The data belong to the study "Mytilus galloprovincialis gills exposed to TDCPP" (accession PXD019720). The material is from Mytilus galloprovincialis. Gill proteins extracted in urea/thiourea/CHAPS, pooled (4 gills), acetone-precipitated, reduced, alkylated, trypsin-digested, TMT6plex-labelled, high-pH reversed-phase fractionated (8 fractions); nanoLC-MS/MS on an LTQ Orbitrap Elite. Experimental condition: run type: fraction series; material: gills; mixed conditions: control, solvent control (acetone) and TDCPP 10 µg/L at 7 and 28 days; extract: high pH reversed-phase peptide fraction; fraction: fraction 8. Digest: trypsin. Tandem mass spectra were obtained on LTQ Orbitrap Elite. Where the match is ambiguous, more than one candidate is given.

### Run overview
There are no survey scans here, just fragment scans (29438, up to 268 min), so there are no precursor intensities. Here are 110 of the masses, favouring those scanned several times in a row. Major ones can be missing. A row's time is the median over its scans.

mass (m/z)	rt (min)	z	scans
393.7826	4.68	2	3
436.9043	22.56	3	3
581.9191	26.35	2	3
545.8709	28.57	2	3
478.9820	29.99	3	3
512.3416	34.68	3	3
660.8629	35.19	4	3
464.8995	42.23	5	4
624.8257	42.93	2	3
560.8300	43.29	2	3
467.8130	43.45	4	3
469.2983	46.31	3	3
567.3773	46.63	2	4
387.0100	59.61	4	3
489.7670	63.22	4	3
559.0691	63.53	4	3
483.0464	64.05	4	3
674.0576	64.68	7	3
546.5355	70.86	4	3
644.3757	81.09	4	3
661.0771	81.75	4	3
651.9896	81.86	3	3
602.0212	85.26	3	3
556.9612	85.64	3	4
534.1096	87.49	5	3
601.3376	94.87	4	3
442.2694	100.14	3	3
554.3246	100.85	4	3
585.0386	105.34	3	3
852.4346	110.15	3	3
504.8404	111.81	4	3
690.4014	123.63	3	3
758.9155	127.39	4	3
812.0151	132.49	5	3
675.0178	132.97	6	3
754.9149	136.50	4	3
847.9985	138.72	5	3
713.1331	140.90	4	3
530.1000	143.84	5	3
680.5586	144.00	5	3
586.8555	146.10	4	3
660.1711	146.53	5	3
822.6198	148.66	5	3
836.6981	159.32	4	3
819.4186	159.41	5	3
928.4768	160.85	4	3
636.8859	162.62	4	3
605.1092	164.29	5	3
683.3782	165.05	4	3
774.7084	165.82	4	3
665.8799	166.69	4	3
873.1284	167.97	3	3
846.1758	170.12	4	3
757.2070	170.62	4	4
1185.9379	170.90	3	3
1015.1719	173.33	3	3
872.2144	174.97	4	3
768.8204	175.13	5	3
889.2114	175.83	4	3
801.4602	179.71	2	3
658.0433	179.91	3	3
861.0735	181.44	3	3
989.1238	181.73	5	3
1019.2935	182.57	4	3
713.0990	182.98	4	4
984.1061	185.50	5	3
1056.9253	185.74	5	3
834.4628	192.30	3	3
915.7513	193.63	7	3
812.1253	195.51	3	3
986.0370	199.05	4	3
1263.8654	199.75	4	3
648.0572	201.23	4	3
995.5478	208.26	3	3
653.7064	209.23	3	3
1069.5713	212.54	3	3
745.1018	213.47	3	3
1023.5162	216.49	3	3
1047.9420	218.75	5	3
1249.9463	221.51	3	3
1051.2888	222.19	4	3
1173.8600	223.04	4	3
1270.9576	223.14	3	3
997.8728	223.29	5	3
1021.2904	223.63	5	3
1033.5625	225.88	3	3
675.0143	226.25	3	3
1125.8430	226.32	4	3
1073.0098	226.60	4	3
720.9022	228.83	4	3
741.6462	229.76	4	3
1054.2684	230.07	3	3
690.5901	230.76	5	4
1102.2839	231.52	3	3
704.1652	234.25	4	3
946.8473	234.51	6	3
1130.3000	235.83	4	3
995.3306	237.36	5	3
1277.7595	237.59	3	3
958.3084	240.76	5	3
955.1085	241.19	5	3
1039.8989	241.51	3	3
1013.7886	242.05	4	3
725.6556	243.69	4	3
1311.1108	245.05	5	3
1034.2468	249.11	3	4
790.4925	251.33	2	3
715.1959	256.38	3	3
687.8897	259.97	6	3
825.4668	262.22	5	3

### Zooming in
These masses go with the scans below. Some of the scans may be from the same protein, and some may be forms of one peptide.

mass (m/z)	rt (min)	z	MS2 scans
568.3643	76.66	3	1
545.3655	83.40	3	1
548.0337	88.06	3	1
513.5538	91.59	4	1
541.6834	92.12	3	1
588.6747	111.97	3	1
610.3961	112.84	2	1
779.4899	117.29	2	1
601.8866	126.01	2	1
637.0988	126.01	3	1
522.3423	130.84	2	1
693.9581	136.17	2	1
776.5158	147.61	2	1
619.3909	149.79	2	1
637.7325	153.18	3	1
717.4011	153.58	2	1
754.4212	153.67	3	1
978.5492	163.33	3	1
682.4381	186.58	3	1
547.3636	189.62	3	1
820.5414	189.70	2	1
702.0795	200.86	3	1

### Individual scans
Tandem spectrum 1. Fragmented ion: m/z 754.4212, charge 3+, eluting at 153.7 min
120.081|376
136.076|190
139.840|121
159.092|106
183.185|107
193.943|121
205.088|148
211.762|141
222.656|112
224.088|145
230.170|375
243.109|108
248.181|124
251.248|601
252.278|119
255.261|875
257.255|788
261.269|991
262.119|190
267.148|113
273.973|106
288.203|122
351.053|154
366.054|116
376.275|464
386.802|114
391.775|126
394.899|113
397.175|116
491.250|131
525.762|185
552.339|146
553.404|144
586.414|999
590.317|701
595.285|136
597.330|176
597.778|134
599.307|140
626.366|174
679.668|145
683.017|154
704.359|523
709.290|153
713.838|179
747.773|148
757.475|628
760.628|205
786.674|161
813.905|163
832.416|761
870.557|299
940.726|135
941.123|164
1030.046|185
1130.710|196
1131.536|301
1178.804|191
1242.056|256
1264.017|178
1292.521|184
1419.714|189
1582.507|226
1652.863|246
Ion assignments: 376.275 y1 +K(tmt) | 586.414 y3 +PL | 757.475 y5 +GN | 870.557 y6 +I | 1130.710 y8 +FL | 491.250 b2 +(tmt)-C(cam)T | 590.317 b3 +V | 704.359 b4 +N | 832.416 b5 +Q | 1131.536 b8 +NAN | 120.081 imm. F | 230.170 intact tag
Proposed sequence: (tmt)-C(cam)TVNQNANFLIGNPLK(tmt), near certain
Protein: CD80-like immunoglobulin C2-set domain-containing protein (MGAL_10B046992, A0A8B6GVE1)

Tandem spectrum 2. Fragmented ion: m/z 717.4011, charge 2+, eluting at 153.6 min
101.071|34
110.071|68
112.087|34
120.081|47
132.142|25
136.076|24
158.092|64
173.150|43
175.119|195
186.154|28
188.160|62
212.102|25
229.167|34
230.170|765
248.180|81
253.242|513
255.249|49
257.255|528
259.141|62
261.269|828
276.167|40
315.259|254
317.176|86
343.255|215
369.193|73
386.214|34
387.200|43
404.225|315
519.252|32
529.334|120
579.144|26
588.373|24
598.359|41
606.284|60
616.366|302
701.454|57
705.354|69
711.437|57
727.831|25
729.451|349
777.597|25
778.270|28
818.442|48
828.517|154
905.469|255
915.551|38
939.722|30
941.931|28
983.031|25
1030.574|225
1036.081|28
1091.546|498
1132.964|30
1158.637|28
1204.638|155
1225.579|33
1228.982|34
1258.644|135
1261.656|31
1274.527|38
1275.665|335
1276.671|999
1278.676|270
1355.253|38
Ion assignments: 175.119 y1 +R | 276.167 y2 +T | 404.225 y3 +Q | 519.252 y4 +D | 606.284 y5 +S | 705.354 y6 +V | 818.442 y7 +L | 905.469 y8 +S | 1091.546 y9 +W | 343.255 b1 +(tmt)-L | 529.334 b2 +W | 616.366 b3 +S | 729.451 b4 +L | 828.517 b5 +V | 915.551 b6 +S | 1030.574 b7 +D | 1158.637 b8 +Q | 158.092 y1-NH3 | 259.141 y2-NH3 | 386.214 y3-H2O | 387.200 y3-NH3 | 598.359 b3-H2O | 711.437 b4-H2O | 315.259 a1 | 588.373 a3 | 701.454 a4 | 101.071 imm. Q | 112.087 imm. R-NH3 | 230.170 intact tag
Proposed sequence: (tmt)-LWSLVSDQTR, near certain
Protein: Large ribosomal subunit protein uL15 (MGAL_10B055204, A0A8B6G5G8)

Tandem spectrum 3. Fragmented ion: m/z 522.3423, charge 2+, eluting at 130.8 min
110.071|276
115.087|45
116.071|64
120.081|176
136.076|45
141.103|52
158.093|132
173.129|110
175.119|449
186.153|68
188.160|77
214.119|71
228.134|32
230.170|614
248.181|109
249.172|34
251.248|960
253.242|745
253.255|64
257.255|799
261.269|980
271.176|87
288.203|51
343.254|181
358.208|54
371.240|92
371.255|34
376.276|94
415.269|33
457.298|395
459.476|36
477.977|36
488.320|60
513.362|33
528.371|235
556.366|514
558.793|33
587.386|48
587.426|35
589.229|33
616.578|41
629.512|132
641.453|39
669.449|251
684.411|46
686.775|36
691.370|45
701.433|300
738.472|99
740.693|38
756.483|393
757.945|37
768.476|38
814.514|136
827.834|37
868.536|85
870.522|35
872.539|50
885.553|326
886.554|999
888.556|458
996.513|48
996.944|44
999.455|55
Ion assignments: 175.119 y1 +R | 288.203 y2 +L | 488.320 y4 +LS | 587.386 y5 +V | 701.433 y6 +N | 343.254 b1 +(tmt)-L | 457.298 b2 +N | 556.366 b3 +V | 669.449 b4 +L | 756.483 b5 +S | 158.093 y1-NH3 | 271.176 y2-NH3 | 358.208 y3-NH3 | 684.411 y6-NH3 | 738.472 b5-H2O | 528.371 a3 | 641.453 a4 | 230.170 intact tag
Proposed sequence: (tmt)-LNVLSLR, near certain
Protein: Protein scribble (MGAL_10B085492, A0A8B6F0T3)

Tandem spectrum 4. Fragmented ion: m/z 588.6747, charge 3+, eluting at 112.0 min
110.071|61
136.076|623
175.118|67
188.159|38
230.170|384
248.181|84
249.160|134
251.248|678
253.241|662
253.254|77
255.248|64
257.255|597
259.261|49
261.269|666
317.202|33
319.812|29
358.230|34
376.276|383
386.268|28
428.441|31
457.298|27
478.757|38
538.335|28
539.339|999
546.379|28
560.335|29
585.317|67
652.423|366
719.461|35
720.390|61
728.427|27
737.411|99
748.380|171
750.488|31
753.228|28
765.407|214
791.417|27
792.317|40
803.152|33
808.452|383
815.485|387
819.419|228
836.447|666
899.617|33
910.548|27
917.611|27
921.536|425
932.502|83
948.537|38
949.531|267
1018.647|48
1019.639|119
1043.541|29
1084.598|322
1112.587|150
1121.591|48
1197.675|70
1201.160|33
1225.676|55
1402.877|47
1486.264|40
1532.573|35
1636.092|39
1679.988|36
Ion assignments: 376.276 y1 +K(tmt) | 539.339 y2 +Y | 652.423 y3 +I | 815.485 y4 +Y | 386.268 b1 +(tmt)-R | 765.407 b4 +ESY | 836.447 b5 +A | 949.531 b6 +I | 1112.587 b7 +Y | 1225.676 b8 +I | 585.317 b3-NH3 | 748.380 b4-NH3 | 819.419 b5-NH3 | 932.502 b6-NH3 | 737.411 a4 | 808.452 a5 | 921.536 a6 | 1084.598 a7 | 1197.675 a8 | 136.076 imm. Y | 230.170 intact tag
Proposed sequence: (tmt)-RESYAIYIYK(tmt), near certain
Protein: Histone H2B (H2B, Q6WV89)

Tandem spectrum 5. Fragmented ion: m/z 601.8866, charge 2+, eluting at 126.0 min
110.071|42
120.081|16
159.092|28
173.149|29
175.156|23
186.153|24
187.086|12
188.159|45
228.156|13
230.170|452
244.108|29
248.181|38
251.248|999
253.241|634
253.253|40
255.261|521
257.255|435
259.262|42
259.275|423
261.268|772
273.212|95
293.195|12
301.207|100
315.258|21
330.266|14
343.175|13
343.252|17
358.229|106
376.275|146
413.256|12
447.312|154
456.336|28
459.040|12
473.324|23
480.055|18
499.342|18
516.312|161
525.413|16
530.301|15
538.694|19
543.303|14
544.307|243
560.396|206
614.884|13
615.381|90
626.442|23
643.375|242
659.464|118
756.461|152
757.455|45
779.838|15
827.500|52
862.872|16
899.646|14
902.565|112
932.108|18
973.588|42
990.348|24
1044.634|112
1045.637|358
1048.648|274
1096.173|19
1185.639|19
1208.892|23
Ion assignments: 376.275 y1 +K(tmt) | 447.312 y2 +A | 560.396 y3 +L | 659.464 y4 +V | 902.565 y6 +GW | 301.207 b1 +(tmt)-A | 358.229 b2 +G | 544.307 b3 +W | 643.375 b4 +V | 756.461 b5 +L | 827.500 b6 +A | 273.212 a1 | 516.312 a3 | 615.381 a4 | 343.175 internal GWV | 159.092 imm. W | 230.170 intact tag
Proposed sequence: (tmt)-AGWVLAK(tmt), near certain
Protein: ATP synthase F0 subunit 8 (A0A6C0SHV8)

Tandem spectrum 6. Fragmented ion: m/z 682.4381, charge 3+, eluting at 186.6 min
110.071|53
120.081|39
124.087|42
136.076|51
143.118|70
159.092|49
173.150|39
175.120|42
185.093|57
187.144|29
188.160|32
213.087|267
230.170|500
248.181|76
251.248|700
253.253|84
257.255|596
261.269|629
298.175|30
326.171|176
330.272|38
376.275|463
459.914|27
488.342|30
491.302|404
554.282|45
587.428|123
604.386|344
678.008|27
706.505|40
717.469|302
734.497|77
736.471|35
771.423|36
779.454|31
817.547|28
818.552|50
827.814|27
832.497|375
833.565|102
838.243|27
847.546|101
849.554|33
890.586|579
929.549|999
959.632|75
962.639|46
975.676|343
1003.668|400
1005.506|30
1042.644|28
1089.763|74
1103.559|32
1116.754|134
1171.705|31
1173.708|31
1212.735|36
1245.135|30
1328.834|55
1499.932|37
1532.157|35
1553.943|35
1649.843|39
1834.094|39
Ion assignments: 376.275 y1 +K(tmt) | 491.302 y2 +D | 604.386 y3 +L | 717.469 y4 +L | 832.497 y5 +D | 929.549 y6 +P | 1212.735 y9 +GLL | 587.428 b1 +(tmt)-K(tmt) | 734.497 b2 +F | 833.565 b3 +V | 890.586 b4 +G | 1003.668 b5 +L | 1116.754 b6 +L | 1328.834 b8 +PD | 706.505 a2 | 975.676 a5 | 185.093 internal PD-CO | 213.087 internal PD | 326.171 internal LPD | 554.282 internal PDLLD | 120.081 imm. F | 230.170 intact tag
Proposed sequence: (tmt)-K(tmt)FVGLLPDLLDK(tmt), near certain
Protein: Uncharacterized protein (MGAL_10B092321A, A0A8B6CB09)

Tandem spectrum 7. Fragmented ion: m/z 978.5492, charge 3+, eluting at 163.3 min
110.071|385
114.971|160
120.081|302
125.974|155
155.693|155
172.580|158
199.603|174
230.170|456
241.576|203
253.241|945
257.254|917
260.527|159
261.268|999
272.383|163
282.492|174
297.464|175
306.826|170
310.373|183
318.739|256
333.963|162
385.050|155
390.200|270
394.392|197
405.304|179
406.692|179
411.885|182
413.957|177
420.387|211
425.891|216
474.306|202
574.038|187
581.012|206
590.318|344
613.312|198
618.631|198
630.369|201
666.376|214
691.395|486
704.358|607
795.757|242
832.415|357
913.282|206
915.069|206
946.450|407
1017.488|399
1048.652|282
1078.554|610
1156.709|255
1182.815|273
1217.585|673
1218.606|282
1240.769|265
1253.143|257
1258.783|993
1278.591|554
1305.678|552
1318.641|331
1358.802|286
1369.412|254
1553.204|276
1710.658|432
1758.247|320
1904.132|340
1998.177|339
Against scan 1, the neutral mass is about 672.38 Da heavier. The peaks in common include scan 1's b3, b4 and b5. Shifted by that mass: scan 1's y1 to 1048.652 (y4 here), y3 to 1258.783 (y6 here).
Ion assignments: 691.395 y3 +WEK(tmt) | 1048.652 y4 +K(tmt) | 1258.783 y6 +PL | 390.200 b1 +(tmt)-C(cam) | 590.318 b3 +TV | 704.358 b4 +N | 832.415 b5 +Q | 946.450 b6 +N | 1017.488 b7 +A | 1278.591 b9 +NF | 1240.769 y6-H2O | 120.081 imm. F | 230.170 intact tag
Proposed sequence: (tmt)-C(cam)TVNQNANFLIGNPLK(tmt)WEK(tmt), near certain
Protein: CD80-like immunoglobulin C2-set domain-containing protein (MGAL_10B046992, A0A8B6GVE1)

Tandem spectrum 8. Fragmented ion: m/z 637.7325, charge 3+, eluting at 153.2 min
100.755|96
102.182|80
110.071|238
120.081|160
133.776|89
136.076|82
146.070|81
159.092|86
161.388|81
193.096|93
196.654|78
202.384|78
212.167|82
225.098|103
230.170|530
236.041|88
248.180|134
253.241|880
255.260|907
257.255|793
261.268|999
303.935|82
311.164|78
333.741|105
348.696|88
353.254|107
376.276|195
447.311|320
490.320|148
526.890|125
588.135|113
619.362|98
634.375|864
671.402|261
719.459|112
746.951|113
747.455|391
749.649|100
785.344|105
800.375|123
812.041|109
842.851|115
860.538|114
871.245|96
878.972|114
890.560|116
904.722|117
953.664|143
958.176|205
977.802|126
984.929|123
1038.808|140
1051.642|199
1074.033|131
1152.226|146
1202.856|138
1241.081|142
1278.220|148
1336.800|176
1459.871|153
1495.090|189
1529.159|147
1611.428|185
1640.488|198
Ion assignments: 376.276 y1 +K(tmt) | 447.311 y2 +A | 671.402 y4 +SH | 1051.642 y8 | 634.375 b3 +(tmt)-YLQ | 747.455 b4 +I | 860.538 b5 +I | 719.459 a4 | 110.071 imm. H | 136.076 imm. Y | 230.170 intact tag
Proposed sequence: (tmt)-YLQIIPLGISHAK(tmt), near certain
Protein: Oxysterol-binding protein 1 (MGAL_10B045262, A0A8B6HD93)

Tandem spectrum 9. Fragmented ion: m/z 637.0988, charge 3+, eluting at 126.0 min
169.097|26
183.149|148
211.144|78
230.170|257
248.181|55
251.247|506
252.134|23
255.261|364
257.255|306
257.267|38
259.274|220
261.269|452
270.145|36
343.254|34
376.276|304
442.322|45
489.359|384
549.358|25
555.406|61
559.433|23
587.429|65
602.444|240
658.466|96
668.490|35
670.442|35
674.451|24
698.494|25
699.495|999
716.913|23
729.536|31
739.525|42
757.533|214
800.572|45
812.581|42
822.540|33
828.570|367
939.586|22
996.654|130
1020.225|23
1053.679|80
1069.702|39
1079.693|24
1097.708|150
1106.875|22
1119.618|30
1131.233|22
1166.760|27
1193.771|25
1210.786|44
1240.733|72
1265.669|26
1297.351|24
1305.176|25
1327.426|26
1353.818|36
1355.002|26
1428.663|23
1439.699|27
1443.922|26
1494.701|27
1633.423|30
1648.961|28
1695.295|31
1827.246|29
Ion assignments: 376.276 y1 +K(tmt) | 489.359 y2 +L | 602.444 y3 +I | 699.495 y4 +P | 812.581 y5 +I | 587.429 b1 +(tmt)-K(tmt) | 658.466 b2 +A | 757.533 b3 +V | 828.570 b4 +A | 996.654 b6 +PA | 1097.708 b7 +T | 549.358 b7²⁺ | 1210.786 b8 +I | 739.525 b3-H2O | 1079.693 b7-H2O | 1193.771 b8-NH3 | 559.433 a1 | 729.536 a3 | 800.572 a4 | 169.097 internal AP | 183.149 internal IP-CO | 211.144 internal IP | 252.134 internal PAT-H2O | 270.145 internal PAT | 230.170 intact tag
Proposed sequence: (tmt)-K(tmt)AVAPATIPILK(tmt), near certain
Protein: Mitochondria-eating protein C-terminal domain-containing protein (MGAL_10B048980, A0A8B6BW48)

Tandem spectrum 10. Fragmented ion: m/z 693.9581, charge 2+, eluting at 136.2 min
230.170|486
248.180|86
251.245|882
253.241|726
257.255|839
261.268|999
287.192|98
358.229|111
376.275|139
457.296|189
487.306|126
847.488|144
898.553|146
Ion assignments: 376.275 y1 +K(tmt) | 287.192 b1 +(tmt)-G | 358.229 b2 +A | 457.296 b3 +V | 898.553 b7 | 230.170 intact tag
Proposed sequence: (tmt)-GAVISLQLK(tmt), very likely
Protein: Splicing factor 3A subunit 1 (MGAL_10B032753, A0A8B6DE93)

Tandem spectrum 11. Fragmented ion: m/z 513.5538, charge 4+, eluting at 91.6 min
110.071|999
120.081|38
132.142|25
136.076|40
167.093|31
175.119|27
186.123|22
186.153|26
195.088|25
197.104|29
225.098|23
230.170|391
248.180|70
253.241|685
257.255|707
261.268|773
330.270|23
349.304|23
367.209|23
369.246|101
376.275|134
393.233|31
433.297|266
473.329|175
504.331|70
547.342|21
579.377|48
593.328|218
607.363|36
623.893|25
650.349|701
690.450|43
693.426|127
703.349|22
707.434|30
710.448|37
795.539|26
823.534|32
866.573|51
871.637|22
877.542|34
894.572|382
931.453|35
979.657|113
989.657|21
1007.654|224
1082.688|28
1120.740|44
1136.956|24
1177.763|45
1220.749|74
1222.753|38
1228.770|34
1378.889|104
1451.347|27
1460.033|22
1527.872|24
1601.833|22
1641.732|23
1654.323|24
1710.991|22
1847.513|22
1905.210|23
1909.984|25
Ion assignments: 376.275 y1 +K(tmt) | 433.297 y2 +G | 593.328 y3 +C(cam) | 650.349 y4 +G | 931.453 y7 +GSH | 710.448 b4 | 823.534 b5 +I | 894.572 b6 +A | 1007.654 b7 +I | 504.331 b7²⁺ | 1120.740 b8 +I | 1177.763 b9 +G | 579.377 b3-NH3 | 693.426 b4-NH3 | 877.542 b6-NH3 | 623.893 b10-H2O²⁺ | 795.539 a5 | 866.573 a6 | 979.657 a7 | 167.093 internal HG-CO | 195.088 internal HG | 197.104 internal SH-CO | 225.098 internal SH | 110.071 imm. H | 230.170 intact tag
Proposed sequence: (tmt)-RPLNIAIIGSHGC(cam)GK(tmt), near certain
Protein: Uncharacterized protein (AM593_02236, A0A3L5TRE2)

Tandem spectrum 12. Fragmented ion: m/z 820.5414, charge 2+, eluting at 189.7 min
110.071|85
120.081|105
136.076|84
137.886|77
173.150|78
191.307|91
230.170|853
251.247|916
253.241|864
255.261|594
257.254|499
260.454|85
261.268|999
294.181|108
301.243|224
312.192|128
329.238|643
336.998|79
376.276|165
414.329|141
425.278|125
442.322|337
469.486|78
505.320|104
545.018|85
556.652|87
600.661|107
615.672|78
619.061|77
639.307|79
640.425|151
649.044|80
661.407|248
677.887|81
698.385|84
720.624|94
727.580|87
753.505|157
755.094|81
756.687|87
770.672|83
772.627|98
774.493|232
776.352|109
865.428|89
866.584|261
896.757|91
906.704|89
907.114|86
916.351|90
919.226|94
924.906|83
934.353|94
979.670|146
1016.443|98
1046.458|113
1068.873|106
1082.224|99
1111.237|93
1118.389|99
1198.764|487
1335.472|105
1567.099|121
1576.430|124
Ion assignments: 376.276 y1 +K(tmt) | 505.320 y2 +E | 661.407 y4 +GV | 774.493 y5 +L | 1198.764 y9 | 329.238 b1 +(tmt)-V | 442.322 b2 +L | 640.425 b4 +PT | 753.505 b5 +L | 866.584 b6 +I | 979.670 b7 +L | 301.243 a1 | 414.329 a2 | 294.181 internal LPT-H2O | 312.192 internal LPT | 425.278 internal LPTL | 230.170 intact tag
Proposed sequence: (tmt)-VLPTLILGVEK(tmt), near certain
Protein: EF-hand domain-containing protein (MGAL_10B057495, A0A8B6G050)

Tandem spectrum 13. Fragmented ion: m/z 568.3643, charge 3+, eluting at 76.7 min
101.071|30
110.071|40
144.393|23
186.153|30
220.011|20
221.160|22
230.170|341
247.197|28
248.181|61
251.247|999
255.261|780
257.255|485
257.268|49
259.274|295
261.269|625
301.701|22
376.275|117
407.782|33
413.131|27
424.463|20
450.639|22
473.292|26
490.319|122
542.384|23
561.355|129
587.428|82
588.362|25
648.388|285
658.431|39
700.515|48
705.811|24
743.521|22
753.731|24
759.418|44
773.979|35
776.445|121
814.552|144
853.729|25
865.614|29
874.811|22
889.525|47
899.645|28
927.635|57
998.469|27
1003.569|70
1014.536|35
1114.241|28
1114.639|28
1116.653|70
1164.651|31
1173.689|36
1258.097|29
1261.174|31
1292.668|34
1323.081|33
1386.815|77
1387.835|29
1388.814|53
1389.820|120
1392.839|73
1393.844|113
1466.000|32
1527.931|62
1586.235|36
Ion assignments: 376.275 y1 +K(tmt) | 490.319 y2 +N | 561.355 y3 +A | 648.388 y4 +S | 776.445 y5 +Q | 889.525 y6 +I | 1003.569 y7 +N | 1116.653 y8 +L | 587.428 b1 +(tmt)-K(tmt) | 700.515 b2 +L | 814.552 b3 +N | 407.782 b3²⁺ | 927.635 b4 +I | 473.292 y2-NH3 | 759.418 y5-NH3 | 899.645 a4 | 101.071 imm. Q | 230.170 intact tag
Proposed sequence: (tmt)-K(tmt)LNIQSANK(tmt), near certain
Protein: Uncharacterized protein (MGAL_10B041703, A0A8B6CAV2)

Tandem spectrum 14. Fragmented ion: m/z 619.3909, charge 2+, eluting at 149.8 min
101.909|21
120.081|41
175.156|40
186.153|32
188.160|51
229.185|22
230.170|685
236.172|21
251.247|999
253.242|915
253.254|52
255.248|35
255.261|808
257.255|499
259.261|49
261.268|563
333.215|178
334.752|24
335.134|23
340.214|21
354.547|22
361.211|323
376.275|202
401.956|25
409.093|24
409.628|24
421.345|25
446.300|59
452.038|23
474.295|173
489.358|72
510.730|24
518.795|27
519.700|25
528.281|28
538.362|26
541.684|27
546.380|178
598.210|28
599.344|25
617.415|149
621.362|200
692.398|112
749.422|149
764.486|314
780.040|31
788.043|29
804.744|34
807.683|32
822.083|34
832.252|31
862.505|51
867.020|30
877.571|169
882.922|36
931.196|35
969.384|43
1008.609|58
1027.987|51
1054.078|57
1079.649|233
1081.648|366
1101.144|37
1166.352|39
Ion assignments: 376.275 y1 +K(tmt) | 489.358 y2 +I | 546.380 y3 +G | 617.415 y4 +A | 764.486 y5 +F | 877.571 y6 +I | 361.211 b1 +(tmt)-M | 474.295 b2 +I | 621.362 b3 +F | 692.398 b4 +A | 749.422 b5 +G | 862.505 b6 +I | 333.215 a1 | 446.300 a2 | 120.081 imm. F | 230.170 intact tag
Proposed sequence: (tmt)-MIFAGIK(tmt), near certain
Protein: Cytochrome c (CYCS, P62894, Bos taurus), a common contaminant

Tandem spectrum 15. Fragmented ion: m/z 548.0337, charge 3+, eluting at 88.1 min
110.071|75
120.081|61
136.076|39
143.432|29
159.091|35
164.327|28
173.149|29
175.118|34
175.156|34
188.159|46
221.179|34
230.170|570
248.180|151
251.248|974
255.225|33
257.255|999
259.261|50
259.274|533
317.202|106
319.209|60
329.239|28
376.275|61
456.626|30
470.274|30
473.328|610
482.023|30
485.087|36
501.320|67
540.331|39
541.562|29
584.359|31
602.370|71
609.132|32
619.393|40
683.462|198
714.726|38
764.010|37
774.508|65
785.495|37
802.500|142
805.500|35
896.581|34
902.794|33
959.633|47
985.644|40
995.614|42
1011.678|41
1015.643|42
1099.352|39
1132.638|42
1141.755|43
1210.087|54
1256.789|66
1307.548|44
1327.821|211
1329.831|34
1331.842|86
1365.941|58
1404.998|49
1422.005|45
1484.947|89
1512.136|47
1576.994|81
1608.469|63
Ion assignments: 376.275 y1 +K(tmt) | 473.328 y2 +P | 683.462 y4 +PI | 1141.755 y6 +TK(tmt) | 317.202 b1 +(tmt)-S | 501.320 b3 +LA | 602.370 b4 +T | 959.633 b5 +K(tmt) | 584.359 b4-H2O | 230.170 intact tag
Proposed sequence: (tmt)-SLATK(tmt)PIPK(tmt), near certain
Protein: Mitochondria-eating protein C-terminal domain-containing protein (MGAL_10B048980, A0A8B6BW48)

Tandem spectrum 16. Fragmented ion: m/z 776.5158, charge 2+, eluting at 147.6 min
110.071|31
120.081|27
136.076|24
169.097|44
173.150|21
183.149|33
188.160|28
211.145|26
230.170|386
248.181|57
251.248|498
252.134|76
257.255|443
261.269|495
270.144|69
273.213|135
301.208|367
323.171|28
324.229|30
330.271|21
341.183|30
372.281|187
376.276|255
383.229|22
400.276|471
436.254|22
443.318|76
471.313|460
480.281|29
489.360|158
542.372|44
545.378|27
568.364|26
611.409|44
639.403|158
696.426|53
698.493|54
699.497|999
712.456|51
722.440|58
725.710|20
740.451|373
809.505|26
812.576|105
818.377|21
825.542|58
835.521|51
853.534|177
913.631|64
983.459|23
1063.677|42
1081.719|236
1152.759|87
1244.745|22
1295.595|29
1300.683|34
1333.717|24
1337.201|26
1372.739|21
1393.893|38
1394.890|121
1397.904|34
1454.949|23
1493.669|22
Against scan 9, this peptide measures about 357.26 Da lighter. Shared peaks include scan 9's y1, y2, y4 and y5. Moved by the same mass: scan 9's b2 to 301.208 (b1 here), b3 to 400.276 (b2 here), b4 to 471.313 (b3 here), b6 to 639.403 (b5 here), b7 to 740.451 (b6 here).
Ion assignments: 376.276 y1 +K(tmt) | 489.360 y2 +L | 699.497 y4 +PI | 812.576 y5 +I | 913.631 y6 +T | 1081.719 y8 +PA | 1152.759 y9 +A | 301.208 b1 +(tmt)-A | 400.276 b2 +V | 471.313 b3 +A | 568.364 b4 +P | 639.403 b5 +A | 740.451 b6 +T | 853.534 b7 +I | 1063.677 b9 +PI | 722.440 b6-H2O | 835.521 b7-H2O | 273.213 a1 | 372.281 a2 | 443.318 a3 | 611.409 a5 | 712.456 a6 | 825.542 a7 | 169.097 internal AP | 183.149 internal IP-CO | 211.145 internal IP | 252.134 internal PAT-H2O | 270.144 internal PAT | 324.229 internal IPI | 341.183 internal APAT | 383.229 internal PATI | 480.281 internal PATIP | 230.170 intact tag
Proposed sequence: (tmt)-AVAPATIPILK(tmt), near certain
Protein: Mitochondria-eating protein C-terminal domain-containing protein (MGAL_10B048980, A0A8B6BW48)

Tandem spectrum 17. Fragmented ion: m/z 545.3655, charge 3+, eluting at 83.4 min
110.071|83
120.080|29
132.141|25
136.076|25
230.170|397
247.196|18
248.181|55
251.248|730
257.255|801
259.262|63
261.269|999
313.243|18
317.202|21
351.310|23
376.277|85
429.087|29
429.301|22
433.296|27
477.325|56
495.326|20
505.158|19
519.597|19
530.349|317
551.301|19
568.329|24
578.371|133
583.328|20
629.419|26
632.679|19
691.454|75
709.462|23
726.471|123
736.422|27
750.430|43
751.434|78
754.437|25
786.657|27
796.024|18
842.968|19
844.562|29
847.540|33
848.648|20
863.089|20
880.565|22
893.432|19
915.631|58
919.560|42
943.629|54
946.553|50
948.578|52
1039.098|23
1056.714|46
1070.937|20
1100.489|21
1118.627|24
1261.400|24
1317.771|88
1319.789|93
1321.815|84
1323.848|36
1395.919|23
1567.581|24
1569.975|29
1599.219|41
Ion assignments: 376.277 y1 +K(tmt) | 477.325 y2 +T | 578.371 y3 +T | 691.454 y4 +I | 847.540 y6 +GV | 948.578 y7 +T | 844.562 b4 | 943.629 b5 +V | 1056.714 b6 +I | 915.631 a5 | 230.170 intact tag
Proposed sequence: (tmt)-K(tmt)VTGVITTK(tmt), very likely
Protein: Oxysterol-binding protein 1 (MGAL_10B045262, A0A8B6HD93)

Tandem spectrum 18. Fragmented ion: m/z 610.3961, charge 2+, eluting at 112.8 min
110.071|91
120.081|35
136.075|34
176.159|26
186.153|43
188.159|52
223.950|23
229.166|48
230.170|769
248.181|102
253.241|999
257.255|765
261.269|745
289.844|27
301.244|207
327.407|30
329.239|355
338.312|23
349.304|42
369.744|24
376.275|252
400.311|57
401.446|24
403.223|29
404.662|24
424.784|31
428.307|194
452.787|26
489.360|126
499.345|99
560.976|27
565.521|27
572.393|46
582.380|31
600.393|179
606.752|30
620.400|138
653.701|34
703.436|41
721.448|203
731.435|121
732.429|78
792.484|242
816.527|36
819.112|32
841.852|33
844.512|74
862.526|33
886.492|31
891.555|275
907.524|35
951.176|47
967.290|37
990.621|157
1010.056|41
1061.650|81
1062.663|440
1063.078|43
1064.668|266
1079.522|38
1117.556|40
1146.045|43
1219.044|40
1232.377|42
Ion assignments: 376.275 y1 +K(tmt) | 489.360 y2 +I | 620.400 y3 +M | 721.448 y4 +T | 792.484 y5 +A | 891.555 y6 +V | 329.239 b1 +(tmt)-V | 428.307 b2 +V | 499.345 b3 +A | 600.393 b4 +T | 731.435 b5 +M | 844.512 b6 +I | 703.436 y4-H2O | 582.380 b4-H2O | 301.244 a1 | 400.311 a2 | 572.393 a4 | 816.527 a6 | 230.170 intact tag
Proposed sequence: (tmt)-VVATMIK(tmt), near certain
Protein: S-phase kinase-associated protein 1 (MGAL_10B079707, A0A8B6GBX1)

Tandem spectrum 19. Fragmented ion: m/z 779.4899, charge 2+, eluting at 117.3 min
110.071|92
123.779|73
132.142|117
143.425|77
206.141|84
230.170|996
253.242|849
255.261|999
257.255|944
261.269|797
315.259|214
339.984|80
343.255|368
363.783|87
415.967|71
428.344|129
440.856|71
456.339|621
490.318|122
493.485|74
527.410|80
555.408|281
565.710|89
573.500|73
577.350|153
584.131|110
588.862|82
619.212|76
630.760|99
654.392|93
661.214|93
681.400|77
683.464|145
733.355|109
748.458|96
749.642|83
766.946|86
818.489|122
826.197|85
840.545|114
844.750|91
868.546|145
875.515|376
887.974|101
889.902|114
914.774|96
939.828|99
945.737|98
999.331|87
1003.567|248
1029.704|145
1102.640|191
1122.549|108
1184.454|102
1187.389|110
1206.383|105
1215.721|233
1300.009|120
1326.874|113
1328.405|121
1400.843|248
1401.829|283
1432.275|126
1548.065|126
Ion assignments: 490.318 y2 +NK(tmt) | 577.350 y3 +S | 818.489 y5 +QL | 875.515 y6 +G | 1003.567 y7 +Q | 1102.640 y8 +V | 1215.721 y9 +L | 343.255 b1 +(tmt)-L | 456.339 b2 +L | 555.408 b3 +V | 683.464 b4 +Q | 868.546 b6 +GQ | 315.259 a1 | 428.344 a2 | 527.410 a3 | 840.545 a6 | 230.170 intact tag
Proposed sequence: (tmt)-LLVQGQLSNK(tmt), near certain
Protein: Single-stranded DNA-binding protein (MGAL_10B085049, A0A8B6HJ84)

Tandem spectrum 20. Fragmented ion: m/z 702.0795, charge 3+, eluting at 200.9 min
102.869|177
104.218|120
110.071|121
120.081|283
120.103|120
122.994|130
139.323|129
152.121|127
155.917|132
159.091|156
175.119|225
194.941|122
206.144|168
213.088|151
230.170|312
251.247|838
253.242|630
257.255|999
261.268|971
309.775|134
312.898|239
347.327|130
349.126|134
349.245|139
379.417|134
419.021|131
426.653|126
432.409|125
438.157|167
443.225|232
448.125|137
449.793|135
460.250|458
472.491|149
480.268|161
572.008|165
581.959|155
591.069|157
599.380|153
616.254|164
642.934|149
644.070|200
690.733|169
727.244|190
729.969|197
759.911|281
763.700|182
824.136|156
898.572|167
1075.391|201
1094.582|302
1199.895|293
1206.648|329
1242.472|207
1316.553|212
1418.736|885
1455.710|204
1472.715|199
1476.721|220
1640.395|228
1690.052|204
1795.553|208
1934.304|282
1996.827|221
Ion assignments: 175.119 y1 +R | 460.250 y4 +PST | 1206.648 y10 | 1418.736 y12 +PD | 898.572 b4 | 449.793 b4²⁺ | 443.225 y4-NH3 | 120.081 imm. F | 230.170 intact tag
Proposed sequence: (tmt)-K(tmt)VPDLLEMFIPSTR, very likely
Protein: AP-1 complex subunit gamma (MGAL_10B047065, A0A8B6BJ79)

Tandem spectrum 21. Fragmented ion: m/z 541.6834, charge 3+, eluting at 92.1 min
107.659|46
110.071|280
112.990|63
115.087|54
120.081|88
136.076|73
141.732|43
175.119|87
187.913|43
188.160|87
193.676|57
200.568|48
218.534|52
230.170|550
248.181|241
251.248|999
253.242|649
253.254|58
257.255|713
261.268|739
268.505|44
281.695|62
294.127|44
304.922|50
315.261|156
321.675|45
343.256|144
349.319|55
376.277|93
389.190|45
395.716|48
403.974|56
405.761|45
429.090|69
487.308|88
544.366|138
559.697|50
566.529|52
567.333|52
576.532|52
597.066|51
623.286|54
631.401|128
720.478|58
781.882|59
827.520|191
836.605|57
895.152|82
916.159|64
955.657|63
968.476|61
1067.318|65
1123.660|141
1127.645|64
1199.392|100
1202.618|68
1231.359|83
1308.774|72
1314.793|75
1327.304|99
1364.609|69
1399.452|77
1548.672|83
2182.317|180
Ion assignments: 376.277 y1 +K(tmt) | 544.366 y3 +PA | 631.401 y4 +S | 827.520 y6 +PV | 343.256 b1 +(tmt)-I | 315.261 a1 | 230.170 intact tag
Proposed sequence: (tmt)-IPTVRPVSPAK(tmt), likely
Protein: Protein scribble (MGAL_10B085492, A0A8B6F0T3), if the peptide is right

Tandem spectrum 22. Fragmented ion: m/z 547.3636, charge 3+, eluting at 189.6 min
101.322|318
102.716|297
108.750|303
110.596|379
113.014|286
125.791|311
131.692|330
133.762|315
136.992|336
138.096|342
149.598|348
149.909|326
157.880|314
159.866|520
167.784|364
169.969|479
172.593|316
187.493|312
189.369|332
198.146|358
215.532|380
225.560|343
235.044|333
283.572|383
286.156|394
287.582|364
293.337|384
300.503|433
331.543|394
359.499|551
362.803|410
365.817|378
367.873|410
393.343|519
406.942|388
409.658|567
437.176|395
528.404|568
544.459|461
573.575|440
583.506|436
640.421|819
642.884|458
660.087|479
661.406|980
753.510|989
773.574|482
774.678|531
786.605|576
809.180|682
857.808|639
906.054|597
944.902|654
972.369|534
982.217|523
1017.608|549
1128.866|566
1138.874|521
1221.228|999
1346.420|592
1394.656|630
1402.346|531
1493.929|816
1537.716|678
The same neutral mass as scan 12, at another charge and at about the same time. Recurring here: that scan's b4, b5 and y4.
Ion assignments: 661.406 y4 | 640.421 b4 | 753.510 b5 +L
Proposed sequence: (tmt)-VLPTLILGVEK(tmt), very likely
Protein: EF-hand domain-containing protein (MGAL_10B057495, A0A8B6G050)

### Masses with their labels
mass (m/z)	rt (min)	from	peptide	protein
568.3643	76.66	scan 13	(tmt)-K(tmt)LNIQSANK(tmt)	Uncharacterized protein (A0A8B6CAV2)
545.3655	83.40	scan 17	(tmt)-K(tmt)VTGVITTK(tmt)	Oxysterol-binding protein 1 (A0A8B6HD93)
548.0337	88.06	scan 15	(tmt)-SLATK(tmt)PIPK(tmt)	Mitochondria-eating protein C-terminal domain-containing protein (A0A8B6BW48)
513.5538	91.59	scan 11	(tmt)-RPLNIAIIGSHGC(cam)GK(tmt)	Uncharacterized protein (A0A3L5TRE2)
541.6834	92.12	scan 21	(tmt)-IPTVRPVSPAK(tmt) (uncertain)	Protein scribble (A0A8B6F0T3), if the peptide is right
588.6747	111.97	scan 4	(tmt)-RESYAIYIYK(tmt)	H2B
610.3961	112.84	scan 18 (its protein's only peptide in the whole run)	(tmt)-VVATMIK(tmt)	S-phase kinase-associated protein 1 (A0A8B6GBX1) (rests on one peptide)
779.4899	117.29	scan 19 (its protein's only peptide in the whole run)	(tmt)-LLVQGQLSNK(tmt)	Single-stranded DNA-binding protein (A0A8B6HJ84) (rests on one peptide)
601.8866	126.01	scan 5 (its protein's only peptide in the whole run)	(tmt)-AGWVLAK(tmt)	ATP synthase F0 subunit 8 (A0A6C0SHV8) (rests on one peptide)
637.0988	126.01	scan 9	(tmt)-K(tmt)AVAPATIPILK(tmt)	Mitochondria-eating protein C-terminal domain-containing protein (A0A8B6BW48)
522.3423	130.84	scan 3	(tmt)-LNVLSLR	Protein scribble (A0A8B6F0T3)
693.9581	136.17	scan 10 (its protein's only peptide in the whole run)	(tmt)-GAVISLQLK(tmt)	Splicing factor 3A subunit 1 (A0A8B6DE93) (rests on one peptide)
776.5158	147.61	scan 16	(tmt)-AVAPATIPILK(tmt)	Mitochondria-eating protein C-terminal domain-containing protein (A0A8B6BW48)
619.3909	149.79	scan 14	(tmt)-MIFAGIK(tmt)	CYCS of Bos taurus, a contaminant
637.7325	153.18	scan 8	(tmt)-YLQIIPLGISHAK(tmt)	Oxysterol-binding protein 1 (A0A8B6HD93)
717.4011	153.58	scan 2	(tmt)-LWSLVSDQTR	Large ribosomal subunit protein uL15 (A0A8B6G5G8)
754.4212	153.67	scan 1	(tmt)-C(cam)TVNQNANFLIGNPLK(tmt)	CD80-like immunoglobulin C2-set domain-containing protein (A0A8B6GVE1)
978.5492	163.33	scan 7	(tmt)-C(cam)TVNQNANFLIGNPLK(tmt)WEK(tmt)	CD80-like immunoglobulin C2-set domain-containing protein (A0A8B6GVE1)
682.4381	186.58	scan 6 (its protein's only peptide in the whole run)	(tmt)-K(tmt)FVGLLPDLLDK(tmt)	Uncharacterized protein (A0A8B6CB09) (rests on one peptide)
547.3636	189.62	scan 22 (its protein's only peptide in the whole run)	(tmt)-VLPTLILGVEK(tmt)	EF-hand domain-containing protein (A0A8B6G050) (rests on one peptide)
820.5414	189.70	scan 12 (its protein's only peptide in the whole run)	(tmt)-VLPTLILGVEK(tmt)	EF-hand domain-containing protein (A0A8B6G050) (rests on one peptide)
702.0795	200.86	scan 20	(tmt)-K(tmt)VPDLLEMFIPSTR	AP-1 complex subunit gamma (A0A8B6BJ79)

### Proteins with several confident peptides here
- Scans 1 and 7: 2 peptides of CD80-like immunoglobulin C2-set domain-containing protein (MGAL_10B046992, A0A8B6GVE1). These scans cover residues 43-61 of its 387 residues.
- Scans 8 and 17: 2 peptides of Oxysterol-binding protein 1 (MGAL_10B045262, A0A8B6HD93). These scans cover residues 27-39 and 100-108 of its 278 residues.
- Scans 9, 15 and 16: 3 peptides of Mitochondria-eating protein C-terminal domain-containing protein (MGAL_10B048980, A0A8B6BW48). These scans cover residues 279-287 and 478-489 of its 583 residues.